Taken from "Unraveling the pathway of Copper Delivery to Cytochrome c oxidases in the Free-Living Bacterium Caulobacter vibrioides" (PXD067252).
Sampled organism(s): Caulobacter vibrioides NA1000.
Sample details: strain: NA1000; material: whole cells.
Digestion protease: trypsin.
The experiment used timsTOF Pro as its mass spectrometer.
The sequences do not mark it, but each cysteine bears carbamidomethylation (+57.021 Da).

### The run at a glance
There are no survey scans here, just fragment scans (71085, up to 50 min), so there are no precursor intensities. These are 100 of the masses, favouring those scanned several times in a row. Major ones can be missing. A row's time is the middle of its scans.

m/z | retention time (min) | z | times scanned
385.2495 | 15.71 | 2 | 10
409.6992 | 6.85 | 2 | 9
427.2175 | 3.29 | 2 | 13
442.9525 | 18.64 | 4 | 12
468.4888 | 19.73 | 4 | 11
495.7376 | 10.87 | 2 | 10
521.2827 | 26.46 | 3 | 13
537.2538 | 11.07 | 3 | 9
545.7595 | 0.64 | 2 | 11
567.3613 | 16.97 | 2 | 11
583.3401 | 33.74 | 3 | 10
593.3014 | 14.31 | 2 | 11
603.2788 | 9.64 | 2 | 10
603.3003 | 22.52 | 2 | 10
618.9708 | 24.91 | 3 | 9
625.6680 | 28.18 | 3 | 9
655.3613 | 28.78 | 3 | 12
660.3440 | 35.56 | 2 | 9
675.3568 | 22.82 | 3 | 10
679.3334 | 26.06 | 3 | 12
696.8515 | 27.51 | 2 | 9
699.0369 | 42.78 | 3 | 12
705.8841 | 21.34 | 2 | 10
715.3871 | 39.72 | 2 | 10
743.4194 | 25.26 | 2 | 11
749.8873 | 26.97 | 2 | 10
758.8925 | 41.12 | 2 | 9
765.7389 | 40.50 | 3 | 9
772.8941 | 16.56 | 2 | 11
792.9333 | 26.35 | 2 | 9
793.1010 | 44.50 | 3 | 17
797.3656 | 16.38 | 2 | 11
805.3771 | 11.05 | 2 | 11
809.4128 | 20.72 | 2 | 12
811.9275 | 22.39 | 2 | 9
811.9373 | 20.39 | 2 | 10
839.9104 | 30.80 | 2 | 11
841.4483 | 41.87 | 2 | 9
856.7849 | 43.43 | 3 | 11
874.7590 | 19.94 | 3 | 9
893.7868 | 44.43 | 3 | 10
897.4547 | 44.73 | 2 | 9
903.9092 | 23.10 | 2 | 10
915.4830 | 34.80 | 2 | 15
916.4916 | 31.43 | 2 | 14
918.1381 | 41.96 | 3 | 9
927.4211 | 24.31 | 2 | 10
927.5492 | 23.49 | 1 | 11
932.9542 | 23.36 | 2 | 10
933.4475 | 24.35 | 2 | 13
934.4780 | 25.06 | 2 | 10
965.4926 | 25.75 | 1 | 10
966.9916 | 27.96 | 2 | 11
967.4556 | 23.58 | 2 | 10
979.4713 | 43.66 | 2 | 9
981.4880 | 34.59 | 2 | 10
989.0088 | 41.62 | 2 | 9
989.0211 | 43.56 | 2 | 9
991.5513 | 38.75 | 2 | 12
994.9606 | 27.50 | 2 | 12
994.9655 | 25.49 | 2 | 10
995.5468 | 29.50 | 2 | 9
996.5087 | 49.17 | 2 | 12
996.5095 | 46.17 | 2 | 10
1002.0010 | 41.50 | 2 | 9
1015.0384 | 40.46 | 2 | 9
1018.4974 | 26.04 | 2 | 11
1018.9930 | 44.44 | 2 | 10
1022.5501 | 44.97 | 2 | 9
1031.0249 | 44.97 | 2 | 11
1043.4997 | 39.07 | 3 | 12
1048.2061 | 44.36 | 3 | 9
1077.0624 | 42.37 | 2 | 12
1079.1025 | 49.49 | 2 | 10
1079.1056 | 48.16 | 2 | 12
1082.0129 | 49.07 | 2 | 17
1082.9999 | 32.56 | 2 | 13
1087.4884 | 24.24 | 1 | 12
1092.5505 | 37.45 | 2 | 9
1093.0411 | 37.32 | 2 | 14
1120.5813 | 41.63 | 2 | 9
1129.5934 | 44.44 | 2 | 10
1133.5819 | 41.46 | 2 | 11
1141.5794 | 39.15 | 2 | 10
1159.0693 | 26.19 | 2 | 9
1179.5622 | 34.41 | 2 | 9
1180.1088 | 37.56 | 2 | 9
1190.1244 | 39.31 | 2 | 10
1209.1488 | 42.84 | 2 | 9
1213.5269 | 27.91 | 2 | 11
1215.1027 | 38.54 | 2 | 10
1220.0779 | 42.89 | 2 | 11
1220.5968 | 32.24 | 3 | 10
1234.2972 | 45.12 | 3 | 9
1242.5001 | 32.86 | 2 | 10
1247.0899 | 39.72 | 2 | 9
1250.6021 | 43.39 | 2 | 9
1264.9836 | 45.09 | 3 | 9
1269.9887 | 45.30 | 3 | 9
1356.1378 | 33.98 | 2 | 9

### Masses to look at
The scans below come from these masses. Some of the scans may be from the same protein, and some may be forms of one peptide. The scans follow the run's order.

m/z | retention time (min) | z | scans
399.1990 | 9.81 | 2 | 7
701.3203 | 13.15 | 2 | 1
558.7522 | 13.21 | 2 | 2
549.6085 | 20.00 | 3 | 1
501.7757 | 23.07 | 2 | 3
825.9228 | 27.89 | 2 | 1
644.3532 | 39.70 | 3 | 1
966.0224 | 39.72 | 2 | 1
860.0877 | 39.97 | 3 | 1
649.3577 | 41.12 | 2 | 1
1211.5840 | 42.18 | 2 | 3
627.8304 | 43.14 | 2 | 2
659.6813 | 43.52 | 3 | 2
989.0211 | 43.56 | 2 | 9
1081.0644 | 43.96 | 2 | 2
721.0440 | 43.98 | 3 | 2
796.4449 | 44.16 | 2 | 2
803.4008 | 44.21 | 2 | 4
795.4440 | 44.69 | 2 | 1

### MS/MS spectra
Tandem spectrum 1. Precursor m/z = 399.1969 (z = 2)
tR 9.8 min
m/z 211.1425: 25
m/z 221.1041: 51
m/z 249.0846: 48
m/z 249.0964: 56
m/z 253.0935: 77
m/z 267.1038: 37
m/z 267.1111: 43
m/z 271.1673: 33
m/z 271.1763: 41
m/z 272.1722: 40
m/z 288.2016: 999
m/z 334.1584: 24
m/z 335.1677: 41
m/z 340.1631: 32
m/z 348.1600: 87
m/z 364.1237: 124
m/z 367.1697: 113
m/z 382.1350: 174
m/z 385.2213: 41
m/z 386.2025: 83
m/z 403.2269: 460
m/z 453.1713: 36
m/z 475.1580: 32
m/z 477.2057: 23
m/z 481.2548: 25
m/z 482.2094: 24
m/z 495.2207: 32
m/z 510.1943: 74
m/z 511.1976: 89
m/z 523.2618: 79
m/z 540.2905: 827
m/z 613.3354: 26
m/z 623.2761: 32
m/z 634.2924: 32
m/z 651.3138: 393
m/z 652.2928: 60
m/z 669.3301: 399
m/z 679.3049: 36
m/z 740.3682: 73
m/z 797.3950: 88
Suggested sequence: GAEHDIR 99%
From: Transcription termination/antitermination protein NusA (nusA, A0A0H3C3M7)
Peak identities:
m/z 211.1425: 25 <?>
m/z 221.1041: 51 <?>
m/z 249.0846: 48 <?>
m/z 249.0964: 56 <?>
m/z 253.0935: 77 <internal HD>
m/z 267.1038: 37 <?>
m/z 267.1111: 43 <?>
m/z 271.1673: 33 <?>
m/z 271.1763: 41 <y(2)-NH3>
m/z 272.1722: 40 <?>
m/z 288.2016: 999 <y(2)>
m/z 334.1584: 24 <?>
m/z 335.1677: 41 <y(5)++>
m/z 340.1631: 32 <?>
m/z 348.1600: 87 <?>
m/z 364.1237: 124 <internal EHD-H2O>
m/z 367.1697: 113 <?>
m/z 382.1350: 174 <internal EHD>
m/z 385.2213: 41 <y(3)-H2O>
m/z 386.2025: 83 <y(3)-NH3>
m/z 403.2269: 460 <y(3)>
m/z 453.1713: 36 <internal AEHD>
m/z 475.1580: 32 <?>
m/z 477.2057: 23 <?>
m/z 481.2548: 25 <?>
m/z 482.2094: 24 <?>
m/z 495.2207: 32 <internal EHDI>
m/z 510.1943: 74 <b(5)>
m/z 511.1976: 89 <?>
m/z 523.2618: 79 <y(4)-NH3>
m/z 540.2905: 827 <y(4)>
m/z 613.3354: 26 <?>
m/z 623.2761: 32 <b(6)>
m/z 634.2924: 32 <?>
m/z 651.3138: 393 <y(5)-H2O>
m/z 652.2928: 60 <y(5)-NH3>
m/z 669.3301: 399 <y(5)>
m/z 679.3049: 36 <?>
m/z 740.3682: 73 <y(6)>
m/z 797.3950: 88 <?>

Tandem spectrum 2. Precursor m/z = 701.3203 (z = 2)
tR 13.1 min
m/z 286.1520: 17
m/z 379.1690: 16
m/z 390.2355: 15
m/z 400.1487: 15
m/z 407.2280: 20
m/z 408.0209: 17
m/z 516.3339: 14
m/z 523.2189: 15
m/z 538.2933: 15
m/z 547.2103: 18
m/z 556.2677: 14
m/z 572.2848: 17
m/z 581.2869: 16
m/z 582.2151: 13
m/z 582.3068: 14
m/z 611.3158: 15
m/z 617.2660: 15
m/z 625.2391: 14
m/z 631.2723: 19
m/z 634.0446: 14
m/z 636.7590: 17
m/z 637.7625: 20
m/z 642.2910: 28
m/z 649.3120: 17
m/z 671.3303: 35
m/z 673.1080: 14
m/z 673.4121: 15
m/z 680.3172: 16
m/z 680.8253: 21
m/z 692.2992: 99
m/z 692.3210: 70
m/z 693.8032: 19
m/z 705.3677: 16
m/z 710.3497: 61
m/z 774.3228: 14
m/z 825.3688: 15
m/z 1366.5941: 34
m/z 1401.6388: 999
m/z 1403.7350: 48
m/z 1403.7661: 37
Suggested sequence: ERQYDEYKDR 90%
From: Transcription termination/antitermination protein NusA (nusA, A0A0H3C3M7)
Peak identities:
m/z 286.1520: 17 <b(2)>
m/z 379.1690: 16 <?>
m/z 390.2355: 15 <?>
m/z 400.1487: 15 <?>
m/z 407.2280: 20 <?>
m/z 408.0209: 17 <?>
m/z 516.3339: 14 <?>
m/z 523.2189: 15 <?>
m/z 538.2933: 15 <?>
m/z 547.2103: 18 <?>
m/z 556.2677: 14 <?>
m/z 572.2848: 17 <?>
m/z 581.2869: 16 <?>
m/z 582.2151: 13 <?>
m/z 582.3068: 14 <?>
m/z 611.3158: 15 <?>
m/z 617.2660: 15 <?>
m/z 625.2391: 14 <?>
m/z 631.2723: 19 <?>
m/z 634.0446: 14 <?>
m/z 636.7590: 17 <?>
m/z 637.7625: 20 <?>
m/z 642.2910: 28 <?>
m/z 649.3120: 17 <?>
m/z 671.3303: 35 <?>
m/z 673.1080: 14 <?>
m/z 673.4121: 15 <?>
m/z 680.3172: 16 <?>
m/z 680.8253: 21 <?>
m/z 692.2992: 99 <b(5)>
m/z 692.3210: 70 <precursor-H2O++>
m/z 693.8032: 19 <?>
m/z 705.3677: 16 <?>
m/z 710.3497: 61 <y(5)>
m/z 774.3228: 14 <?>
m/z 825.3688: 15 <y(6)>
m/z 1366.5941: 34 <?>
m/z 1401.6388: 999 <precursor>
m/z 1403.7350: 48 <?>
m/z 1403.7661: 37 <?>

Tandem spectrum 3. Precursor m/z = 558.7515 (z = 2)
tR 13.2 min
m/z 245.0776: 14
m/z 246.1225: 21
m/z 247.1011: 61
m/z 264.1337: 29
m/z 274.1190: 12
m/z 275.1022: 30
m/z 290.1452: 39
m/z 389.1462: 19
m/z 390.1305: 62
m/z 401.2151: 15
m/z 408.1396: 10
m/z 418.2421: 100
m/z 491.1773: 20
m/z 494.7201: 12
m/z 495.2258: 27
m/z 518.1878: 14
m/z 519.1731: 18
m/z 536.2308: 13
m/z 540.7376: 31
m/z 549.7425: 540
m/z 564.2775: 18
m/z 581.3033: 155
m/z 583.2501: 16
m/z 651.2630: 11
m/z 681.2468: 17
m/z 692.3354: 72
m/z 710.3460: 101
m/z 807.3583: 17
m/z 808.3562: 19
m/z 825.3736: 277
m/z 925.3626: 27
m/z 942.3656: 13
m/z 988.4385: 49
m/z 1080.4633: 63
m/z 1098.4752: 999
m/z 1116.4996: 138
Suggested sequence: QYDEYKDR 99%
From: Transcription termination/antitermination protein NusA (nusA, A0A0H3C3M7)
Peak identities:
m/z 245.0776: 14 <internal DE>
m/z 246.1225: 21 <?>
m/z 247.1011: 61 <?>
m/z 264.1337: 29 <a(2)>
m/z 274.1190: 12 <b(2)-H2O>
m/z 275.1022: 30 <b(2)-NH3>
m/z 290.1452: 39 <y(2)>
m/z 389.1462: 19 <b(3)-H2O>
m/z 390.1305: 62 <b(3)-NH3>
m/z 401.2151: 15 <y(3)-NH3>
m/z 408.1396: 10 <internal YDE>
m/z 418.2421: 100 <y(3)>
m/z 491.1773: 20 <?>
m/z 494.7201: 12 <y(7)++>
m/z 495.2258: 27 <?>
m/z 518.1878: 14 <b(4)-H2O>
m/z 519.1731: 18 <b(4)-NH3>
m/z 536.2308: 13 <internal DEYK>
m/z 540.7376: 31 <?>
m/z 549.7425: 540 <precursor-H2O++>
m/z 564.2775: 18 <y(4)-NH3>
m/z 581.3033: 155 <y(4)>
m/z 583.2501: 16 <?>
m/z 651.2630: 11 <?>
m/z 681.2468: 17 <b(5)-H2O>
m/z 692.3354: 72 <y(5)-H2O>
m/z 710.3460: 101 <y(5)>
m/z 807.3583: 17 <y(6)-H2O>
m/z 808.3562: 19 <y(6)-NH3>
m/z 825.3736: 277 <y(6)>
m/z 925.3626: 27 <b(7)-NH3>
m/z 942.3656: 13 <?>
m/z 988.4385: 49 <y(7)>
m/z 1080.4633: 63 <?>
m/z 1098.4752: 999 <?>
m/z 1116.4996: 138 <precursor>

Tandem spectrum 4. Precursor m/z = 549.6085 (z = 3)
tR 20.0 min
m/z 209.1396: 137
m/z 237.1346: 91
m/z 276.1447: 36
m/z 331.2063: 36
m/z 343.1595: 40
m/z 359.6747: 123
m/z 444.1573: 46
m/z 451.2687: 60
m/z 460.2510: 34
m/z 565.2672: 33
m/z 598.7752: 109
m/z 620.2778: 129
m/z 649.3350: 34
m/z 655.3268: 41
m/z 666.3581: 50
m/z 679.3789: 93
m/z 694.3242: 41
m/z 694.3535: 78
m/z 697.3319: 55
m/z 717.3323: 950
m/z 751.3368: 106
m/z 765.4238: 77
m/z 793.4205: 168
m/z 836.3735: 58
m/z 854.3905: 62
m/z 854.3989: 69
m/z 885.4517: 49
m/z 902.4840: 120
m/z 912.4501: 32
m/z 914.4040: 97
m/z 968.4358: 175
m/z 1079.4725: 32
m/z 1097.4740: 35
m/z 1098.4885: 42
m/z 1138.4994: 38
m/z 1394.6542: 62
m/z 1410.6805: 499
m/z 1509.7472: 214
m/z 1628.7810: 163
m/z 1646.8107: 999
Suggested sequence: HVTLVENHPCEGVR 99%
From: UDP-N-acetylglucosamine 4,6-dehydratase/UDP-D-quinovosamine 4-dehydrogenase (CCNA_03316, A0A0H3CEK5)
Peak identities:
m/z 209.1396: 137 <a(2)>
m/z 237.1346: 91 <b(2)>
m/z 276.1447: 36 <?>
m/z 331.2063: 36 <y(3)>
m/z 343.1595: 40 <internal VEN>
m/z 359.6747: 123 <?>
m/z 444.1573: 46 <internal PCEG>
m/z 451.2687: 60 <b(4)>
m/z 460.2510: 34 <y(4)>
m/z 565.2672: 33 <?>
m/z 598.7752: 109 <y(10)++>
m/z 620.2778: 129 <y(5)>
m/z 649.3350: 34 <?>
m/z 655.3268: 41 <y(11)++>
m/z 666.3581: 50 <?>
m/z 679.3789: 93 <b(6)>
m/z 694.3242: 41 <?>
m/z 694.3535: 78 <?>
m/z 697.3319: 55 <y(12)-NH3++>
m/z 717.3323: 950 <y(6)>
m/z 751.3368: 106 <?>
m/z 765.4238: 77 <a(7)>
m/z 793.4205: 168 <b(7)>
m/z 836.3735: 58 <y(7)-H2O>
m/z 854.3905: 62 <y(7)>
m/z 854.3989: 69 <?>
m/z 885.4517: 49 <?>
m/z 902.4840: 120 <?>
m/z 912.4501: 32 <?>
m/z 914.4040: 97 <?>
m/z 968.4358: 175 <y(8)>
m/z 1079.4725: 32 <y(9)-H2O>
m/z 1097.4740: 35 <y(9)>
m/z 1098.4885: 42 <?>
m/z 1138.4994: 38 <?>
m/z 1394.6542: 62 <?>
m/z 1410.6805: 499 <y(12)>
m/z 1509.7472: 214 <y(13)>
m/z 1628.7810: 163 <?>
m/z 1646.8107: 999 <precursor>

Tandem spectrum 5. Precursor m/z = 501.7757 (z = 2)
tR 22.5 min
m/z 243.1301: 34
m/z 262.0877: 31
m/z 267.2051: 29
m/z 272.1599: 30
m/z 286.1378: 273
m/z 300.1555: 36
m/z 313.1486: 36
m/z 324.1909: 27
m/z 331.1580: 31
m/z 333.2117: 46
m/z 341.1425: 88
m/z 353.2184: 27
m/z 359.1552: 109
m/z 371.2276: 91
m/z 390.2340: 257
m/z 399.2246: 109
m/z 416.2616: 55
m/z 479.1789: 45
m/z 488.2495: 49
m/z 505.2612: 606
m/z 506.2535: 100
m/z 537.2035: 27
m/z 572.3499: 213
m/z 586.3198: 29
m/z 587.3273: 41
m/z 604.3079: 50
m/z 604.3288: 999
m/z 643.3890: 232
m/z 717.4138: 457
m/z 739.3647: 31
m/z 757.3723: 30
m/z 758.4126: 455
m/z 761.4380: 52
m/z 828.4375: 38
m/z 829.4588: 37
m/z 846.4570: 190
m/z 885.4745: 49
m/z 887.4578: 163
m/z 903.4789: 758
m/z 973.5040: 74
Suggested sequence: VGEIVN[+0.9840]GSVK 99%
From: Transcription termination/antitermination protein NusA (nusA, A0A0H3C3M7)
Peak identities:
m/z 243.1301: 34 <?>
m/z 262.0877: 31 <?>
m/z 267.2051: 29 <?>
m/z 272.1599: 30 <?>
m/z 286.1378: 273 <b(3)>
m/z 300.1555: 36 <internal GEI>
m/z 313.1486: 36 <?>
m/z 324.1909: 27 <?>
m/z 331.1580: 31 <?>
m/z 333.2117: 46 <y(3)>
m/z 341.1425: 88 <?>
m/z 353.2184: 27 <?>
m/z 359.1552: 109 <internal VN[+0.9840]GS>
m/z 371.2276: 91 <a(4)>
m/z 390.2340: 257 <y(4)>
m/z 399.2246: 109 <b(4)>
m/z 416.2616: 55 <?>
m/z 479.1789: 45 <?>
m/z 488.2495: 49 <?>
m/z 505.2612: 606 <y(5)>
m/z 506.2535: 100 <?>
m/z 537.2035: 27 <?>
m/z 572.3499: 213 <?>
m/z 586.3198: 29 <y(6)-H2O>
m/z 587.3273: 41 <?>
m/z 604.3079: 50 <?>
m/z 604.3288: 999 <y(6)>
m/z 643.3890: 232 <?>
m/z 717.4138: 457 <y(7)>
m/z 739.3647: 31 <b(8)-H2O>
m/z 757.3723: 30 <b(8)>
m/z 758.4126: 455 <?>
m/z 761.4380: 52 <?>
m/z 828.4375: 38 <y(8)-H2O>
m/z 829.4588: 37 <?>
m/z 846.4570: 190 <y(8)>
m/z 885.4745: 49 <y(9)-H2O>
m/z 887.4578: 163 <?>
m/z 903.4789: 758 <y(9)>
m/z 973.5040: 74 <?>

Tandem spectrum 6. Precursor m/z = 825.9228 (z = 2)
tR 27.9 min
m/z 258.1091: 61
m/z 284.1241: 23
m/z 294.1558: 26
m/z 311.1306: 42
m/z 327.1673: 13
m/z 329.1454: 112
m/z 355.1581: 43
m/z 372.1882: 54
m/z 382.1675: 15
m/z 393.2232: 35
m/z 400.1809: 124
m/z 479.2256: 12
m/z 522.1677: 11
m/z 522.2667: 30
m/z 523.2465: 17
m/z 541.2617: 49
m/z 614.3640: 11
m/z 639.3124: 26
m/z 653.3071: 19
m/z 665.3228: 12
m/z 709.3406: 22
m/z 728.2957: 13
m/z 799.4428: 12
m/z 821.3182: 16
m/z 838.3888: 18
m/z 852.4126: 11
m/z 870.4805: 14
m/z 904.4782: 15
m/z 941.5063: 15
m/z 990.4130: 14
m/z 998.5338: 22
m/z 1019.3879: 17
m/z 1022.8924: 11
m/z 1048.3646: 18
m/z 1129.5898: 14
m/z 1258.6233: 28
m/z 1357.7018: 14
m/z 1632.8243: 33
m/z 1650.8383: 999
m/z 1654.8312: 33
Suggested sequence: HGVVEMGAAANTPQLR 90%
From: UDP-N-acetylglucosamine 4,6-dehydratase/UDP-D-quinovosamine 4-dehydrogenase (CCNA_03316, A0A0H3CEK5)
Peak identities:
m/z 258.1091: 61 <?>
m/z 284.1241: 23 <?>
m/z 294.1558: 26 <b(3)>
m/z 311.1306: 42 <?>
m/z 327.1673: 13 <?>
m/z 329.1454: 112 <?>
m/z 355.1581: 43 <?>
m/z 372.1882: 54 <?>
m/z 382.1675: 15 <?>
m/z 393.2232: 35 <b(4)>
m/z 400.1809: 124 <?>
m/z 479.2256: 12 <?>
m/z 522.1677: 11 <?>
m/z 522.2667: 30 <b(5)>
m/z 523.2465: 17 <?>
m/z 541.2617: 49 <?>
m/z 614.3640: 11 <y(5)>
m/z 639.3124: 26 <?>
m/z 653.3071: 19 <b(6)>
m/z 665.3228: 12 <?>
m/z 709.3406: 22 <?>
m/z 728.2957: 13 <?>
m/z 799.4428: 12 <y(7)>
m/z 821.3182: 16 <?>
m/z 838.3888: 18 <?>
m/z 852.4126: 11 <b(9)>
m/z 870.4805: 14 <y(8)>
m/z 904.4782: 15 <?>
m/z 941.5063: 15 <y(9)>
m/z 990.4130: 14 <?>
m/z 998.5338: 22 <y(10)>
m/z 1019.3879: 17 <?>
m/z 1022.8924: 11 <?>
m/z 1048.3646: 18 <?>
m/z 1129.5898: 14 <y(11)>
m/z 1258.6233: 28 <y(12)>
m/z 1357.7018: 14 <y(13)>
m/z 1632.8243: 33 <?>
m/z 1650.8383: 999 <precursor>
m/z 1654.8312: 33 <?>

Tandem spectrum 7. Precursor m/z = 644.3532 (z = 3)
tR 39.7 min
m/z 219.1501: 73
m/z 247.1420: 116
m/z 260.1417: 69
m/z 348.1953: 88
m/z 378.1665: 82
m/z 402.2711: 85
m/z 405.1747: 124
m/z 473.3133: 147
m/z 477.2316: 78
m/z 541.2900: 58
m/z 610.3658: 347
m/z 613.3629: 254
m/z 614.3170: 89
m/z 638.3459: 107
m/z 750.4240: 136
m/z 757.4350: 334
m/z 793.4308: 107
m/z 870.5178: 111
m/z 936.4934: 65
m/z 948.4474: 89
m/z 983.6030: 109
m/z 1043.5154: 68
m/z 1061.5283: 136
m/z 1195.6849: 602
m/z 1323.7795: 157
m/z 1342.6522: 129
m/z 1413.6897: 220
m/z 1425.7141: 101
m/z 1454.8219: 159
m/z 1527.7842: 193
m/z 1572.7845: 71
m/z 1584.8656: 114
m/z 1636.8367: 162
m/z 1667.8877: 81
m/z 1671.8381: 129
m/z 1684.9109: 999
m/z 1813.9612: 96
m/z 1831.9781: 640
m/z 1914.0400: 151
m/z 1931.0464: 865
Suggested sequence: VFTEMKPDIIFHAAALK 99%
From: UDP-N-acetylglucosamine 4,6-dehydratase/UDP-D-quinovosamine 4-dehydrogenase (CCNA_03316, A0A0H3CEK5)
Peak identities:
m/z 219.1501: 73 <a(2)>
m/z 247.1420: 116 <b(2)>
m/z 260.1417: 69 <internal MK>
m/z 348.1953: 88 <b(3)>
m/z 378.1665: 82 <internal FTE>
m/z 402.2711: 85 <y(4)>
m/z 405.1747: 124 <?>
m/z 473.3133: 147 <y(5)>
m/z 477.2316: 78 <b(4)>
m/z 541.2900: 58 <?>
m/z 610.3658: 347 <y(6)>
m/z 613.3629: 254 <?>
m/z 614.3170: 89 <?>
m/z 638.3459: 107 <precursor-H2O+++>
m/z 750.4240: 136 <?>
m/z 757.4350: 334 <y(7)>
m/z 793.4308: 107 <?>
m/z 870.5178: 111 <y(8)>
m/z 936.4934: 65 <?>
m/z 948.4474: 89 <b(8)>
m/z 983.6030: 109 <y(9)>
m/z 1043.5154: 68 <b(9)-H2O>
m/z 1061.5283: 136 <b(9)>
m/z 1195.6849: 602 <y(11)>
m/z 1323.7795: 157 <y(12)>
m/z 1342.6522: 129 <?>
m/z 1413.6897: 220 <?>
m/z 1425.7141: 101 <?>
m/z 1454.8219: 159 <y(13)>
m/z 1527.7842: 193 <?>
m/z 1572.7845: 71 <?>
m/z 1584.8656: 114 <?>
m/z 1636.8367: 162 <?>
m/z 1667.8877: 81 <y(15)-NH3>
m/z 1671.8381: 129 <b(15)>
m/z 1684.9109: 999 <y(15)>
m/z 1813.9612: 96 <y(16)-H2O>
m/z 1831.9781: 640 <y(16)>
m/z 1914.0400: 151 <?>
m/z 1931.0464: 865 <precursor>

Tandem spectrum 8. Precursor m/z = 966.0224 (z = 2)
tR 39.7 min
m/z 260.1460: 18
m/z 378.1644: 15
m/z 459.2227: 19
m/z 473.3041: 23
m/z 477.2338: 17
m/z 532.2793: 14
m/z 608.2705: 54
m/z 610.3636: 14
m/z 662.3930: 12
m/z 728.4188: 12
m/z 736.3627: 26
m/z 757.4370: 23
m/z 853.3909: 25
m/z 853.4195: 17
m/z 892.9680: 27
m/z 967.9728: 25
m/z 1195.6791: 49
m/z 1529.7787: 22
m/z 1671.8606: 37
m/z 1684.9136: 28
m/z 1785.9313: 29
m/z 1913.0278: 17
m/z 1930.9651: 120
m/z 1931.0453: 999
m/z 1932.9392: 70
Same neutral mass as scan 7, in a different charge state and at about the same time. Recurring here: scan 7's b(4), b(15), y(5), y(6), y(7), y(11) and y(15).
Suggested sequence: VFTEMKPDIIFHAAALK 99%
From: UDP-N-acetylglucosamine 4,6-dehydratase/UDP-D-quinovosamine 4-dehydrogenase (CCNA_03316, A0A0H3CEK5)
Peak identities:
m/z 260.1460: 18 <?>
m/z 378.1644: 15 <internal FTE>
m/z 459.2227: 19 <b(4)-H2O>
m/z 473.3041: 23 <y(5)>
m/z 477.2338: 17 <b(4)>
m/z 532.2793: 14 <?>
m/z 608.2705: 54 <b(5)>
m/z 610.3636: 14 <y(6)>
m/z 662.3930: 12 <y(12)++>
m/z 728.4188: 12 <?>
m/z 736.3627: 26 <b(6)>
m/z 757.4370: 23 <y(7)>
m/z 853.3909: 25 <?>
m/z 853.4195: 17 <?>
m/z 892.9680: 27 <b(16)++>
m/z 967.9728: 25 <?>
m/z 1195.6791: 49 <y(11)>
m/z 1529.7787: 22 <b(13)>
m/z 1671.8606: 37 <b(15)>
m/z 1684.9136: 28 <y(15)>
m/z 1785.9313: 29 <?>
m/z 1913.0278: 17 <?>
m/z 1930.9651: 120 <?>
m/z 1931.0453: 999 <precursor>
m/z 1932.9392: 70 <?>

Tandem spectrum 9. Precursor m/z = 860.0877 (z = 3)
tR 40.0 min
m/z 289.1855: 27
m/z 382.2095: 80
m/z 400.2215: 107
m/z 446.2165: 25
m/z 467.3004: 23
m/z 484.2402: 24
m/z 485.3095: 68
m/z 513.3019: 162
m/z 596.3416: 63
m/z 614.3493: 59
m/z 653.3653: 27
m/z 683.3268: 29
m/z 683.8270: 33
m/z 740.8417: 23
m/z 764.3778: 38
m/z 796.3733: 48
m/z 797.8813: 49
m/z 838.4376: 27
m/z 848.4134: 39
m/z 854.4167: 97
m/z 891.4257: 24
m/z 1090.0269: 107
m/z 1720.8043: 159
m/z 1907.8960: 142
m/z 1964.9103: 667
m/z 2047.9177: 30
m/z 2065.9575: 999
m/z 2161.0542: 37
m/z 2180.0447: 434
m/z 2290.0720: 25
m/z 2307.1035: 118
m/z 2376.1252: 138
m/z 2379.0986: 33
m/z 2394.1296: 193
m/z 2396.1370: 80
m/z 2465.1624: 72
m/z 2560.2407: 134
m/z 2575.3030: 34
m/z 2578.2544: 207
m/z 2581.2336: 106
Suggested sequence: LASQLTGWQIDIMTESQESERR 90%
From: Transcription termination/antitermination protein NusA (nusA, A0A0H3C3M7)
Peak identities:
m/z 289.1855: 27 <?>
m/z 382.2095: 80 <b(4)-H2O>
m/z 400.2215: 107 <b(4)>
m/z 446.2165: 25 <y(7)++>
m/z 467.3004: 23 <?>
m/z 484.2402: 24 <?>
m/z 485.3095: 68 <a(5)>
m/z 513.3019: 162 <b(5)>
m/z 596.3416: 63 <b(6)-H2O>
m/z 614.3493: 59 <b(6)>
m/z 653.3653: 27 <b(7)-H2O>
m/z 683.3268: 29 <y(11)++>
m/z 683.8270: 33 <y(11)++ iso1>
m/z 740.8417: 23 <y(12)++>
m/z 764.3778: 38 <?>
m/z 796.3733: 48 <?>
m/z 797.8813: 49 <?>
m/z 838.4376: 27 <?>
m/z 848.4134: 39 <?>
m/z 854.4167: 97 <precursor-NH3+++>
m/z 891.4257: 24 <y(7)>
m/z 1090.0269: 107 <y(18)++>
m/z 1720.8043: 159 <?>
m/z 1907.8960: 142 <y(15)>
m/z 1964.9103: 667 <y(16)>
m/z 2047.9177: 30 <?>
m/z 2065.9575: 999 <y(17)>
m/z 2161.0542: 37 <?>
m/z 2180.0447: 434 <?>
m/z 2290.0720: 25 <y(19)-NH3>
m/z 2307.1035: 118 <y(19)>
m/z 2376.1252: 138 <y(20)-H2O>
m/z 2379.0986: 33 <?>
m/z 2394.1296: 193 <y(20)>
m/z 2396.1370: 80 <?>
m/z 2465.1624: 72 <y(21)>
m/z 2560.2407: 134 <?>
m/z 2575.3030: 34 <?>
m/z 2578.2544: 207 <precursor>
m/z 2581.2336: 106 <?>

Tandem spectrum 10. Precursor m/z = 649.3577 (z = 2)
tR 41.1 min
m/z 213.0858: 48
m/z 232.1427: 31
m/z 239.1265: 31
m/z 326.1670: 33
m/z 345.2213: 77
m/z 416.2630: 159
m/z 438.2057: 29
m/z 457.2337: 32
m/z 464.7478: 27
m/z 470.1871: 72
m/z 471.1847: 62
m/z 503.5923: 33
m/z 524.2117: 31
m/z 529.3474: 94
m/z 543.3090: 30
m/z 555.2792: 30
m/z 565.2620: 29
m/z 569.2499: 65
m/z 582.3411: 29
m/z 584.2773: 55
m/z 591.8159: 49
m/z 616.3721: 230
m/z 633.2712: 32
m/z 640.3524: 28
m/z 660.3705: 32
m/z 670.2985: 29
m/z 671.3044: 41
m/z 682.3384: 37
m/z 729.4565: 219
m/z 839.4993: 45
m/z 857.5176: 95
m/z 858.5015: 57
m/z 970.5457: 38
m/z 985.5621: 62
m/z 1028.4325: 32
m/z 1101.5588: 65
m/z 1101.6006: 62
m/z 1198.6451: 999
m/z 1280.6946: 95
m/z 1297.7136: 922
Suggested sequence: VPDEQLSLAIGR 99%
From: Transcription termination/antitermination protein NusA (nusA, A0A0H3C3M7)
Peak identities:
m/z 213.0858: 48 <internal PD>
m/z 232.1427: 31 <y(2)>
m/z 239.1265: 31 <?>
m/z 326.1670: 33 <?>
m/z 345.2213: 77 <y(3)>
m/z 416.2630: 159 <y(4)>
m/z 438.2057: 29 <?>
m/z 457.2337: 32 <?>
m/z 464.7478: 27 <?>
m/z 470.1871: 72 <internal PDEQ>
m/z 471.1847: 62 <?>
m/z 503.5923: 33 <?>
m/z 524.2117: 31 <?>
m/z 529.3474: 94 <y(5)>
m/z 543.3090: 30 <?>
m/z 555.2792: 30 <?>
m/z 565.2620: 29 <?>
m/z 569.2499: 65 <b(5)>
m/z 582.3411: 29 <?>
m/z 584.2773: 55 <?>
m/z 591.8159: 49 <?>
m/z 616.3721: 230 <y(6)>
m/z 633.2712: 32 <?>
m/z 640.3524: 28 <precursor-H2O++>
m/z 660.3705: 32 <?>
m/z 670.2985: 29 <internal PDEQLS>
m/z 671.3044: 41 <?>
m/z 682.3384: 37 <b(6)>
m/z 729.4565: 219 <y(7)>
m/z 839.4993: 45 <y(8)-H2O>
m/z 857.5176: 95 <y(8)>
m/z 858.5015: 57 <?>
m/z 970.5457: 38 <?>
m/z 985.5621: 62 <?>
m/z 1028.4325: 32 <?>
m/z 1101.5588: 65 <?>
m/z 1101.6006: 62 <y(10)>
m/z 1198.6451: 999 <y(11)>
m/z 1280.6946: 95 <?>
m/z 1297.7136: 922 <precursor>

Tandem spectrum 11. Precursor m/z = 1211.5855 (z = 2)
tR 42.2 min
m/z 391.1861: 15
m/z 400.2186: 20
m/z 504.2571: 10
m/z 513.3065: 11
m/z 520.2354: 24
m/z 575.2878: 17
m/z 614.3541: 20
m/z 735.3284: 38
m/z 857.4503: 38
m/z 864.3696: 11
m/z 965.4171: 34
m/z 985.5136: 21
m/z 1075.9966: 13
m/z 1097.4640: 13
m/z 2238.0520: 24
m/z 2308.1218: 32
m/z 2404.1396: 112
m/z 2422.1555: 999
Compared with scan 9, the neutral mass is about 156.08 Da lighter. The peaks in common include scan 9's b(4), b(5) and b(6). Shifted by that mass: scan 9's y(7) to 735.3284 (y(6) here), y(20) to 2238.0520 (y(19) here).
Suggested sequence: LASQLTGWQIDIMTESQESER 99%
From: Transcription termination/antitermination protein NusA (nusA, A0A0H3C3M7)
Peak identities:
m/z 391.1861: 15 <y(3)>
m/z 400.2186: 20 <b(4)>
m/z 504.2571: 10 <?>
m/z 513.3065: 11 <b(5)>
m/z 520.2354: 24 <y(4)>
m/z 575.2878: 17 <?>
m/z 614.3541: 20 <b(6)>
m/z 735.3284: 38 <y(6)>
m/z 857.4503: 38 <b(8)>
m/z 864.3696: 11 <y(7)>
m/z 965.4171: 34 <y(8)>
m/z 985.5136: 21 <b(9)>
m/z 1075.9966: 13 <y(18)++>
m/z 1097.4640: 13 <?>
m/z 2238.0520: 24 <y(19)>
m/z 2308.1218: 32 <?>
m/z 2404.1396: 112 <?>
m/z 2422.1555: 999 <precursor>

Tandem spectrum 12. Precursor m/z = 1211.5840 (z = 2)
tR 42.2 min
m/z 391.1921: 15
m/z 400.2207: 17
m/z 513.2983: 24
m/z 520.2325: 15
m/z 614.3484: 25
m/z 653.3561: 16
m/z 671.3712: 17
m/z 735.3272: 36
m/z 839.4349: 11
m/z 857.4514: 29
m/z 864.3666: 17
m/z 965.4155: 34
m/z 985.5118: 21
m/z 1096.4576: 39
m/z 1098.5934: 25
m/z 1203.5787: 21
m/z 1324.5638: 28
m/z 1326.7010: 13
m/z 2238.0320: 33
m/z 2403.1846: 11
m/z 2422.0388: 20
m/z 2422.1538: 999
The same precursor as scan 11 and at about the same time. Shared peaks include that scan's b(8), b(9), y(3), y(4), y(6), y(7), y(8) and y(19).
Suggested sequence: LASQLTGWQIDIMTESQESER 99%
From: Transcription termination/antitermination protein NusA (nusA, A0A0H3C3M7)
Peak identities:
m/z 391.1921: 15 <y(3)>
m/z 400.2207: 17 <b(4)>
m/z 513.2983: 24 <b(5)>
m/z 520.2325: 15 <y(4)>
m/z 614.3484: 25 <b(6)>
m/z 653.3561: 16 <b(7)-H2O>
m/z 671.3712: 17 <b(7)>
m/z 735.3272: 36 <y(6)>
m/z 839.4349: 11 <b(8)-H2O>
m/z 857.4514: 29 <b(8)>
m/z 864.3666: 17 <y(7)>
m/z 965.4155: 34 <y(8)>
m/z 985.5118: 21 <b(9)>
m/z 1096.4576: 39 <y(9)>
m/z 1098.5934: 25 <b(10)>
m/z 1203.5787: 21 <?>
m/z 1324.5638: 28 <y(11)>
m/z 1326.7010: 13 <b(12)>
m/z 2238.0320: 33 <y(19)>
m/z 2403.1846: 11 <?>
m/z 2422.0388: 20 <?>
m/z 2422.1538: 999 <precursor>

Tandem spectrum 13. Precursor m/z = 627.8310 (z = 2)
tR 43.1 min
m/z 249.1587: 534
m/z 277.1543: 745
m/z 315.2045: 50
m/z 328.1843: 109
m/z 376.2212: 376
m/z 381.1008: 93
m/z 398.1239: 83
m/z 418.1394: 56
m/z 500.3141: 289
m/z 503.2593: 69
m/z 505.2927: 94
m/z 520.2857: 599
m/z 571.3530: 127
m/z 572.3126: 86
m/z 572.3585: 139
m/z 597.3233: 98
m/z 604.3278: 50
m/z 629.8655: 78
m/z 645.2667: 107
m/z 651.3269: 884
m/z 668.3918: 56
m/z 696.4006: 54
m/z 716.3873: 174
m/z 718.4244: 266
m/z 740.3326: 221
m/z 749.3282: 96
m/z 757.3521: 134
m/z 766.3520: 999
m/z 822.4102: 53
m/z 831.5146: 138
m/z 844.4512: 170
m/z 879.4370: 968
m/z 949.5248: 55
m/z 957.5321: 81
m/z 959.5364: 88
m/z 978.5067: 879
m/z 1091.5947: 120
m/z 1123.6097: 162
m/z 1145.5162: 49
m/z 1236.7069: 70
Suggested sequence: YLVIDMPFTR 99%
From: UDP-N-acetylglucosamine 4,6-dehydratase/UDP-D-quinovosamine 4-dehydrogenase (CCNA_03316, A0A0H3CEK5)
Peak identities:
m/z 249.1587: 534 <a(2)>
m/z 277.1543: 745 <b(2)>
m/z 315.2045: 50 <?>
m/z 328.1843: 109 <internal VID>
m/z 376.2212: 376 <b(3)>
m/z 381.1008: 93 <?>
m/z 398.1239: 83 <?>
m/z 418.1394: 56 <?>
m/z 500.3141: 289 <?>
m/z 503.2593: 69 <y(4)-NH3>
m/z 505.2927: 94 <?>
m/z 520.2857: 599 <y(4)>
m/z 571.3530: 127 <?>
m/z 572.3126: 86 <?>
m/z 572.3585: 139 <?>
m/z 597.3233: 98 <?>
m/z 604.3278: 50 <b(5)>
m/z 629.8655: 78 <?>
m/z 645.2667: 107 <?>
m/z 651.3269: 884 <y(5)>
m/z 668.3918: 56 <?>
m/z 696.4006: 54 <?>
m/z 716.3873: 174 <?>
m/z 718.4244: 266 <?>
m/z 740.3326: 221 <?>
m/z 749.3282: 96 <y(6)-NH3>
m/z 757.3521: 134 <?>
m/z 766.3520: 999 <y(6)>
m/z 822.4102: 53 <?>
m/z 831.5146: 138 <?>
m/z 844.4512: 170 <?>
m/z 879.4370: 968 <y(7)>
m/z 949.5248: 55 <?>
m/z 957.5321: 81 <?>
m/z 959.5364: 88 <?>
m/z 978.5067: 879 <y(8)>
m/z 1091.5947: 120 <y(9)>
m/z 1123.6097: 162 <?>
m/z 1145.5162: 49 <?>
m/z 1236.7069: 70 <?>

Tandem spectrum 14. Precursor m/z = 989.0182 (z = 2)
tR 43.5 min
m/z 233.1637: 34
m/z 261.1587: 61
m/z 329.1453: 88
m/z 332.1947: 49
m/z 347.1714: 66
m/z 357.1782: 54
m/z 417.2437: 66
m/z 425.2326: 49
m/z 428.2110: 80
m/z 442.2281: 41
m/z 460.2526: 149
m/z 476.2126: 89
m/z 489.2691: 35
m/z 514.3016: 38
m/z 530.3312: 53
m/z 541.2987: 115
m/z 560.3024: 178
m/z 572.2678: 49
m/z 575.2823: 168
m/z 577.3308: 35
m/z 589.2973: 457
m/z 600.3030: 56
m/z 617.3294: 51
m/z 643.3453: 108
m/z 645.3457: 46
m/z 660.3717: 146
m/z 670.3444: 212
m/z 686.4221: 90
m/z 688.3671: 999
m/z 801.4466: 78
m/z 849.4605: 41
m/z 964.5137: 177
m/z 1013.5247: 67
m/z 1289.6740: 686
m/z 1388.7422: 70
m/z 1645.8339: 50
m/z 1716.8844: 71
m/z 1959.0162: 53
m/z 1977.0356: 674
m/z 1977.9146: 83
Suggested sequence: LFAQEVPEVYDGVIEIR 99%
From: Transcription termination/antitermination protein NusA (nusA, A0A0H3C3M7)
Peak identities:
m/z 233.1637: 34 <a(2)>
m/z 261.1587: 61 <b(2)>
m/z 329.1453: 88 <internal AQE>
m/z 332.1947: 49 <b(3)>
m/z 347.1714: 66 <internal FAQ>
m/z 357.1782: 54 <internal QEV>
m/z 417.2437: 66 <y(3)>
m/z 425.2326: 49 <?>
m/z 428.2110: 80 <internal AQEV>
m/z 442.2281: 41 <?>
m/z 460.2526: 149 <b(4)>
m/z 476.2126: 89 <internal FAQE>
m/z 489.2691: 35 <?>
m/z 514.3016: 38 <?>
m/z 530.3312: 53 <y(4)>
m/z 541.2987: 115 <?>
m/z 560.3024: 178 <?>
m/z 572.2678: 49 <b(5)-NH3>
m/z 575.2823: 168 <?>
m/z 577.3308: 35 <?>
m/z 589.2973: 457 <b(5)>
m/z 600.3030: 56 <?>
m/z 617.3294: 51 <?>
m/z 643.3453: 108 <?>
m/z 645.3457: 46 <y(11)++>
m/z 660.3717: 146 <a(6)>
m/z 670.3444: 212 <b(6)-H2O>
m/z 686.4221: 90 <y(6)>
m/z 688.3671: 999 <b(6)>
m/z 801.4466: 78 <y(7)>
m/z 849.4605: 41 <?>
m/z 964.5137: 177 <y(8)>
m/z 1013.5247: 67 <b(9)>
m/z 1289.6740: 686 <y(11)>
m/z 1388.7422: 70 <y(12)>
m/z 1645.8339: 50 <y(14)>
m/z 1716.8844: 71 <y(15)>
m/z 1959.0162: 53 <?>
m/z 1977.0356: 674 <precursor>
m/z 1977.9146: 83 <?>

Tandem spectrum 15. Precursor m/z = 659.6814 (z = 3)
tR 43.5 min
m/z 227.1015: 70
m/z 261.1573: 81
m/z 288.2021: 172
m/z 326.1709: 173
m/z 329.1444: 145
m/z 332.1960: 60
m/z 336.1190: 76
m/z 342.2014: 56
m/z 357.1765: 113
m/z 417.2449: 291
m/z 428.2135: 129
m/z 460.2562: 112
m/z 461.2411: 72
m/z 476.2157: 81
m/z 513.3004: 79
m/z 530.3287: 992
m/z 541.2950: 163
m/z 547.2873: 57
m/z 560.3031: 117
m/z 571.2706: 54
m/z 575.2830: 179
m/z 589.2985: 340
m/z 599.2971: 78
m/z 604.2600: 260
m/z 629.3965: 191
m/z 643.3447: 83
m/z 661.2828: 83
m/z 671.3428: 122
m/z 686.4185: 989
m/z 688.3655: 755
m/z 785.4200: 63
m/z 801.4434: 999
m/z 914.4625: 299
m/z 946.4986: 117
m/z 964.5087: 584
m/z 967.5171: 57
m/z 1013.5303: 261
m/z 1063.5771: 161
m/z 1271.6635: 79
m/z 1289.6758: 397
The same neutral mass as scan 14, at another charge and at about the same time. Shared peaks include that scan's b(6), b(9), y(3), y(4), y(6), y(7), y(8) and y(11).
Suggested sequence: LFAQEVPEVYDGVIEIR 99%
From: Transcription termination/antitermination protein NusA (nusA, A0A0H3C3M7)
Peak identities:
m/z 227.1015: 70 <internal PE>
m/z 261.1573: 81 <b(2)>
m/z 288.2021: 172 <y(2)>
m/z 326.1709: 173 <internal EVP>
m/z 329.1444: 145 <internal AQE>
m/z 332.1960: 60 <b(3)>
m/z 336.1190: 76 <internal YDG>
m/z 342.2014: 56 <internal VIE>
m/z 357.1765: 113 <internal QEV>
m/z 417.2449: 291 <y(3)>
m/z 428.2135: 129 <internal AQEV>
m/z 460.2562: 112 <b(4)>
m/z 461.2411: 72 <?>
m/z 476.2157: 81 <internal FAQE>
m/z 513.3004: 79 <y(4)-NH3>
m/z 530.3287: 992 <y(4)>
m/z 541.2950: 163 <?>
m/z 547.2873: 57 <?>
m/z 560.3031: 117 <?>
m/z 571.2706: 54 <?>
m/z 575.2830: 179 <?>
m/z 589.2985: 340 <b(5)>
m/z 599.2971: 78 <?>
m/z 604.2600: 260 <internal PEVYD>
m/z 629.3965: 191 <y(5)>
m/z 643.3447: 83 <?>
m/z 661.2828: 83 <internal PEVYDG>
m/z 671.3428: 122 <b(6)-NH3>
m/z 686.4185: 989 <y(6)>
m/z 688.3655: 755 <b(6)>
m/z 785.4200: 63 <b(7)>
m/z 801.4434: 999 <y(7)>
m/z 914.4625: 299 <b(8)>
m/z 946.4986: 117 <y(8)-H2O>
m/z 964.5087: 584 <y(8)>
m/z 967.5171: 57 <?>
m/z 1013.5303: 261 <b(9)>
m/z 1063.5771: 161 <y(9)>
m/z 1271.6635: 79 <y(11)-H2O>
m/z 1289.6758: 397 <y(11)>

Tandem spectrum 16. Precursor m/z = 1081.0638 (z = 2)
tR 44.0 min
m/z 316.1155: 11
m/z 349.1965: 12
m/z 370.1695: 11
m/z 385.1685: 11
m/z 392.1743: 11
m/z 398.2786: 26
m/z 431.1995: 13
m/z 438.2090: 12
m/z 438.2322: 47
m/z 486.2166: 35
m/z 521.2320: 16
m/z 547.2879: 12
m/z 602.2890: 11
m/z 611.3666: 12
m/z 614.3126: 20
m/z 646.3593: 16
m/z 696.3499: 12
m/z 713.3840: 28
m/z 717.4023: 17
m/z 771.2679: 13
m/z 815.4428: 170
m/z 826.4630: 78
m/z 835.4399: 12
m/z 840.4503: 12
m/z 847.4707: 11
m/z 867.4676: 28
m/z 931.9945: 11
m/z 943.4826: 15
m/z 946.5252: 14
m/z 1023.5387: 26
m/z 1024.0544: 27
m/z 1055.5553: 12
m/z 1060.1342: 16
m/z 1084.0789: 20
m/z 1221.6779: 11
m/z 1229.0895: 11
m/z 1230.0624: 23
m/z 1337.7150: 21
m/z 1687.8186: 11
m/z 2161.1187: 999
Suggested sequence: DAEIGKVYEEVLPPFEIGR 90%
From: Transcription termination/antitermination protein NusA (nusA, A0A0H3C3M7)
Peak identities:
m/z 316.1155: 11 <b(3)>
m/z 349.1965: 12 <?>
m/z 370.1695: 11 <?>
m/z 385.1685: 11 <?>
m/z 392.1743: 11 <?>
m/z 398.2786: 26 <?>
m/z 431.1995: 13 <?>
m/z 438.2090: 12 <?>
m/z 438.2322: 47 <?>
m/z 486.2166: 35 <b(5)>
m/z 521.2320: 16 <?>
m/z 547.2879: 12 <?>
m/z 602.2890: 11 <?>
m/z 611.3666: 12 <?>
m/z 614.3126: 20 <b(6)>
m/z 646.3593: 16 <?>
m/z 696.3499: 12 <b(7)-NH3>
m/z 713.3840: 28 <b(7)>
m/z 717.4023: 17 <?>
m/z 771.2679: 13 <?>
m/z 815.4428: 170 <y(7)>
m/z 826.4630: 78 <?>
m/z 835.4399: 12 <b(15)-H2O++>
m/z 840.4503: 12 <?>
m/z 847.4707: 11 <?>
m/z 867.4676: 28 <?>
m/z 931.9945: 11 <?>
m/z 943.4826: 15 <?>
m/z 946.5252: 14 <?>
m/z 1023.5387: 26 <y(18)++>
m/z 1024.0544: 27 <?>
m/z 1055.5553: 12 <?>
m/z 1060.1342: 16 <?>
m/z 1084.0789: 20 <?>
m/z 1221.6779: 11 <?>
m/z 1229.0895: 11 <?>
m/z 1230.0624: 23 <?>
m/z 1337.7150: 21 <?>
m/z 1687.8186: 11 <?>
m/z 2161.1187: 999 <precursor>

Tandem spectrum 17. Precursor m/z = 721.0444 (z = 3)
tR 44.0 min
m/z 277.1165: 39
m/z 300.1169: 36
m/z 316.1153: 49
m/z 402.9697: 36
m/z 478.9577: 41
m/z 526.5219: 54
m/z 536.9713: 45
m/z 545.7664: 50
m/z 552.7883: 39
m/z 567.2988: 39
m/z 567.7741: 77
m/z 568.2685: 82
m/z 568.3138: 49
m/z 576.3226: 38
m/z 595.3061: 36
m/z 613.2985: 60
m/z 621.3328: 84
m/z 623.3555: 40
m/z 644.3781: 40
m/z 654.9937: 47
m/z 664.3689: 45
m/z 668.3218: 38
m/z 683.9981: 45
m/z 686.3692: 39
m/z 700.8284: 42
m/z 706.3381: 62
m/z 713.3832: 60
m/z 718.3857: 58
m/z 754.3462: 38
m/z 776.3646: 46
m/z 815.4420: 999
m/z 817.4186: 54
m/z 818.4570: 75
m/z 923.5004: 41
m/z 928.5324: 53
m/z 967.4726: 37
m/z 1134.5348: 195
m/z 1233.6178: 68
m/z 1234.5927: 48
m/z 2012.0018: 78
Same neutral mass as scan 16, at another charge and at about the same time. The peaks in common include scan 16's b(3), b(7) and y(7).
Suggested sequence: DAEIGKVYEEVLPPFEIGR 90%
From: Transcription termination/antitermination protein NusA (nusA, A0A0H3C3M7)
Peak identities:
m/z 277.1165: 39 <internal FE>
m/z 300.1169: 36 <?>
m/z 316.1153: 49 <b(3)>
m/z 402.9697: 36 <?>
m/z 478.9577: 41 <?>
m/z 526.5219: 54 <?>
m/z 536.9713: 45 <?>
m/z 545.7664: 50 <?>
m/z 552.7883: 39 <?>
m/z 567.2988: 39 <?>
m/z 567.7741: 77 <b(10)++>
m/z 568.2685: 82 <?>
m/z 568.3138: 49 <?>
m/z 576.3226: 38 <?>
m/z 595.3061: 36 <?>
m/z 613.2985: 60 <?>
m/z 621.3328: 84 <y(5)>
m/z 623.3555: 40 <?>
m/z 644.3781: 40 <?>
m/z 654.9937: 47 <?>
m/z 664.3689: 45 <?>
m/z 668.3218: 38 <?>
m/z 683.9981: 45 <?>
m/z 686.3692: 39 <?>
m/z 700.8284: 42 <?>
m/z 706.3381: 62 <?>
m/z 713.3832: 60 <b(7)>
m/z 718.3857: 58 <y(6)>
m/z 754.3462: 38 <?>
m/z 776.3646: 46 <?>
m/z 815.4420: 999 <y(7)>
m/z 817.4186: 54 <?>
m/z 818.4570: 75 <?>
m/z 923.5004: 41 <y(16)++>
m/z 928.5324: 53 <y(8)>
m/z 967.4726: 37 <?>
m/z 1134.5348: 195 <b(10)>
m/z 1233.6178: 68 <b(11)>
m/z 1234.5927: 48 <?>
m/z 2012.0018: 78 <?>

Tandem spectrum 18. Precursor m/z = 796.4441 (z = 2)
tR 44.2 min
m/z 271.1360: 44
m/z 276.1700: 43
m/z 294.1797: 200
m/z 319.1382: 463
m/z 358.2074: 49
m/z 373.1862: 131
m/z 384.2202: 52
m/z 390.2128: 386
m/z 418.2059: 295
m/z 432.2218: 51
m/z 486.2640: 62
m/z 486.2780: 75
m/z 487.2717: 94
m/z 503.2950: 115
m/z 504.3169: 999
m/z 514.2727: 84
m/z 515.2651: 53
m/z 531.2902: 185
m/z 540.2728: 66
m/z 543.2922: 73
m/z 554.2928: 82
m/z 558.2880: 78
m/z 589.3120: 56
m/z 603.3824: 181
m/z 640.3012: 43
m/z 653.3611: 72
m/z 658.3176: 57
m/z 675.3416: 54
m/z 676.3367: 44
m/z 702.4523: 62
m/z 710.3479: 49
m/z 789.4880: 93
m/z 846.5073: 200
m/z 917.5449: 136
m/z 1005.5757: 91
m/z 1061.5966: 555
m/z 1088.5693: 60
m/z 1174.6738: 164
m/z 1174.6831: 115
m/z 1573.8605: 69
Suggested sequence: FGNVLGSAGSVVPIFK 99%
From: UDP-N-acetylglucosamine 4,6-dehydratase/UDP-D-quinovosamine 4-dehydrogenase (CCNA_03316, A0A0H3CEK5)
Peak identities:
m/z 271.1360: 44 <?>
m/z 276.1700: 43 <y(2)-H2O>
m/z 294.1797: 200 <y(2)>
m/z 319.1382: 463 <b(3)>
m/z 358.2074: 49 <?>
m/z 373.1862: 131 <?>
m/z 384.2202: 52 <internal GNVL>
m/z 390.2128: 386 <a(4)>
m/z 418.2059: 295 <b(4)>
m/z 432.2218: 51 <?>
m/z 486.2640: 62 <?>
m/z 486.2780: 75 <?>
m/z 487.2717: 94 <?>
m/z 503.2950: 115 <a(5)>
m/z 504.3169: 999 <y(4)>
m/z 514.2727: 84 <b(5)-NH3>
m/z 515.2651: 53 <?>
m/z 531.2902: 185 <b(5)>
m/z 540.2728: 66 <?>
m/z 543.2922: 73 <?>
m/z 554.2928: 82 <?>
m/z 558.2880: 78 <?>
m/z 589.3120: 56 <?>
m/z 603.3824: 181 <y(5)>
m/z 640.3012: 43 <?>
m/z 653.3611: 72 <?>
m/z 658.3176: 57 <b(7)-NH3>
m/z 675.3416: 54 <b(7)>
m/z 676.3367: 44 <?>
m/z 702.4523: 62 <y(6)>
m/z 710.3479: 49 <?>
m/z 789.4880: 93 <y(7)>
m/z 846.5073: 200 <y(8)>
m/z 917.5449: 136 <y(9)>
m/z 1005.5757: 91 <?>
m/z 1061.5966: 555 <y(11)>
m/z 1088.5693: 60 <b(12)>
m/z 1174.6738: 164 <?>
m/z 1174.6831: 115 <y(12)>
m/z 1573.8605: 69 <?>

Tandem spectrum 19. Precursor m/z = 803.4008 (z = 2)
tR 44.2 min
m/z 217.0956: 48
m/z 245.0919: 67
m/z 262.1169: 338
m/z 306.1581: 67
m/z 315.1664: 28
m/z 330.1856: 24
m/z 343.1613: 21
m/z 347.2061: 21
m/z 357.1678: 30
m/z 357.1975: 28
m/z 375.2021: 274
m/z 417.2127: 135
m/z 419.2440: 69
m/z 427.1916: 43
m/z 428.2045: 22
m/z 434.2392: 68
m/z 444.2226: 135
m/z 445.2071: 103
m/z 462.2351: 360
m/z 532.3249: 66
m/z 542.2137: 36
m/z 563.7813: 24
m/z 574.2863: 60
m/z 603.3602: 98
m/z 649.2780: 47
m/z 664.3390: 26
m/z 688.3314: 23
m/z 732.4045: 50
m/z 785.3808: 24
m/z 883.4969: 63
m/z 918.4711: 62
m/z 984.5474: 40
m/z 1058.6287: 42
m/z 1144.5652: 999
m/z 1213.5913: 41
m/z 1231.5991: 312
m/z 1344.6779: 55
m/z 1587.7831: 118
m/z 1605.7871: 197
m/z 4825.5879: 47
Suggested sequence: FNLSPEDAEALIMR 99%
From: Transcription termination/antitermination protein NusA (nusA, A0A0H3C3M7)
Peak identities:
m/z 217.0956: 48 <?>
m/z 245.0919: 67 <b(2)-NH3>
m/z 262.1169: 338 <b(2)>
m/z 306.1581: 67 <y(2)>
m/z 315.1664: 28 <internal NLS>
m/z 330.1856: 24 <?>
m/z 343.1613: 21 <?>
m/z 347.2061: 21 <a(3)>
m/z 357.1678: 30 <?>
m/z 357.1975: 28 <b(3)-H2O>
m/z 375.2021: 274 <b(3)>
m/z 417.2127: 135 <?>
m/z 419.2440: 69 <y(3)>
m/z 427.1916: 43 <?>
m/z 428.2045: 22 <?>
m/z 434.2392: 68 <a(4)>
m/z 444.2226: 135 <b(4)-H2O>
m/z 445.2071: 103 <b(4)-NH3>
m/z 462.2351: 360 <b(4)>
m/z 532.3249: 66 <y(4)>
m/z 542.2137: 36 <?>
m/z 563.7813: 24 <y(10)-H2O++>
m/z 574.2863: 60 <?>
m/z 603.3602: 98 <y(5)>
m/z 649.2780: 47 <?>
m/z 664.3390: 26 <y(12)-NH3++>
m/z 688.3314: 23 <b(6)>
m/z 732.4045: 50 <y(6)>
m/z 785.3808: 24 <?>
m/z 883.4969: 63 <?>
m/z 918.4711: 62 <y(8)>
m/z 984.5474: 40 <?>
m/z 1058.6287: 42 <?>
m/z 1144.5652: 999 <y(10)>
m/z 1213.5913: 41 <y(11)-H2O>
m/z 1231.5991: 312 <y(11)>
m/z 1344.6779: 55 <y(12)>
m/z 1587.7831: 118 <?>
m/z 1605.7871: 197 <precursor>
m/z 4825.5879: 47 <?>

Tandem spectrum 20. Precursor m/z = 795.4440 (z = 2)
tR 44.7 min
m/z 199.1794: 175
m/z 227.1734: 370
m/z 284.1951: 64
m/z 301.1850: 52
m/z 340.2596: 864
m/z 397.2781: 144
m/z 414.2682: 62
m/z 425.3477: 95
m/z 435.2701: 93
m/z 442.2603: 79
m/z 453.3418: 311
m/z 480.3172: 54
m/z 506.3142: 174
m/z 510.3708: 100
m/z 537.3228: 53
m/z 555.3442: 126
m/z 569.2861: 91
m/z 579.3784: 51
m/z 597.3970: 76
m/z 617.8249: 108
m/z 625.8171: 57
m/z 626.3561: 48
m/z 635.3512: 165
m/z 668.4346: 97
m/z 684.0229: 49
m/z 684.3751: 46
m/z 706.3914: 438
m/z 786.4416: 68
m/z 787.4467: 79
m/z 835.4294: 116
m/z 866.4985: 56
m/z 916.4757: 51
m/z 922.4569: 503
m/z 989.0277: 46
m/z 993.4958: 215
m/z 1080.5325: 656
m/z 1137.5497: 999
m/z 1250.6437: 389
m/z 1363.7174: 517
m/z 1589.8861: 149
Suggested sequence: LLIIGSASEAEAFLR 99%
From: UDP-N-acetylglucosamine 4,6-dehydratase/UDP-D-quinovosamine 4-dehydrogenase (CCNA_03316, A0A0H3CEK5)
Peak identities:
m/z 199.1794: 175 <a(2)>
m/z 227.1734: 370 <b(2)>
m/z 284.1951: 64 <internal IIG>
m/z 301.1850: 52 <?>
m/z 340.2596: 864 <b(3)>
m/z 397.2781: 144 <internal LIIG>
m/z 414.2682: 62 <?>
m/z 425.3477: 95 <a(4)>
m/z 435.2701: 93 <y(3)>
m/z 442.2603: 79 <?>
m/z 453.3418: 311 <b(4)>
m/z 480.3172: 54 <?>
m/z 506.3142: 174 <y(4)>
m/z 510.3708: 100 <b(5)>
m/z 537.3228: 53 <?>
m/z 555.3442: 126 <?>
m/z 569.2861: 91 <y(11)++>
m/z 579.3784: 51 <b(6)-H2O>
m/z 597.3970: 76 <b(6)>
m/z 617.8249: 108 <?>
m/z 625.8171: 57 <y(12)++>
m/z 626.3561: 48 <?>
m/z 635.3512: 165 <y(5)>
m/z 668.4346: 97 <b(7)>
m/z 684.0229: 49 <?>
m/z 684.3751: 46 <?>
m/z 706.3914: 438 <y(6)>
m/z 786.4416: 68 <precursor-H2O++>
m/z 787.4467: 79 <?>
m/z 835.4294: 116 <y(7)>
m/z 866.4985: 56 <b(9)-H2O>
m/z 916.4757: 51 <?>
m/z 922.4569: 503 <y(8)>
m/z 989.0277: 46 <?>
m/z 993.4958: 215 <y(9)>
m/z 1080.5325: 656 <y(10)>
m/z 1137.5497: 999 <y(11)>
m/z 1250.6437: 389 <y(12)>
m/z 1363.7174: 517 <y(13)>
m/z 1589.8861: 149 <precursor>

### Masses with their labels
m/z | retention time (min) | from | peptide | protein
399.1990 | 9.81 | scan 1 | GAEHDIR | nusA
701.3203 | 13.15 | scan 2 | ERQYDEYKDR | nusA
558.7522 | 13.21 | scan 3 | QYDEYKDR | nusA
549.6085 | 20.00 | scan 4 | HVTLVENHPCEGVR | UDP-N-acetylglucosamine 4,6-dehydratase/UDP-D-quinovosamine 4-dehydrogenase (A0A0H3CEK5)
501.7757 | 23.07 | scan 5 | VGEIVN[+0.9840]GSVK | nusA
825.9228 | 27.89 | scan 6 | HGVVEMGAAANTPQLR | UDP-N-acetylglucosamine 4,6-dehydratase/UDP-D-quinovosamine 4-dehydrogenase (A0A0H3CEK5)
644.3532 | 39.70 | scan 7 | VFTEMKPDIIFHAAALK | UDP-N-acetylglucosamine 4,6-dehydratase/UDP-D-quinovosamine 4-dehydrogenase (A0A0H3CEK5)
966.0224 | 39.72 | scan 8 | VFTEMKPDIIFHAAALK | UDP-N-acetylglucosamine 4,6-dehydratase/UDP-D-quinovosamine 4-dehydrogenase (A0A0H3CEK5)
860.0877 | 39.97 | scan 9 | LASQLTGWQIDIMTESQESERR | nusA
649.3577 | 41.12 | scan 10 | VPDEQLSLAIGR | nusA
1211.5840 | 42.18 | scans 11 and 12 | LASQLTGWQIDIMTESQESER | nusA
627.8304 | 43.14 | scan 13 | YLVIDMPFTR | UDP-N-acetylglucosamine 4,6-dehydratase/UDP-D-quinovosamine 4-dehydrogenase (A0A0H3CEK5)
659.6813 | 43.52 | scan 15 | LFAQEVPEVYDGVIEIR | nusA
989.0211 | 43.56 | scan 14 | LFAQEVPEVYDGVIEIR | nusA
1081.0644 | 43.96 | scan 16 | DAEIGKVYEEVLPPFEIGR | nusA
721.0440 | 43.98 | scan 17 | DAEIGKVYEEVLPPFEIGR | nusA
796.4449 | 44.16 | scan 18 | FGNVLGSAGSVVPIFK | UDP-N-acetylglucosamine 4,6-dehydratase/UDP-D-quinovosamine 4-dehydrogenase (A0A0H3CEK5)
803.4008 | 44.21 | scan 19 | FNLSPEDAEALIMR | nusA
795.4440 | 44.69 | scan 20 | LLIIGSASEAEAFLR | UDP-N-acetylglucosamine 4,6-dehydratase/UDP-D-quinovosamine 4-dehydrogenase (A0A0H3CEK5)

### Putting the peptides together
- Scans 1, 2, 3, 5, 9, 10, 11, 12, 14, 15, 16, 17 and 19: 10 peptides of Transcription termination/antitermination protein NusA (nusA, A0A0H3C3M7). These scans cover residues 47-53, 96-114, 134-153, 217-233, 318-329, 336-357 and 497-510 of its 548 residues.
- Scans 4, 6, 7, 8, 13, 18 and 20: 6 peptides of UDP-N-acetylglucosamine 4,6-dehydratase/UDP-D-quinovosamine 4-dehydrogenase (CCNA_03316, A0A0H3CEK5). These scans cover residues 23-32, 144-158, 243-258, 354-384 and 447-462 of its 627 residues.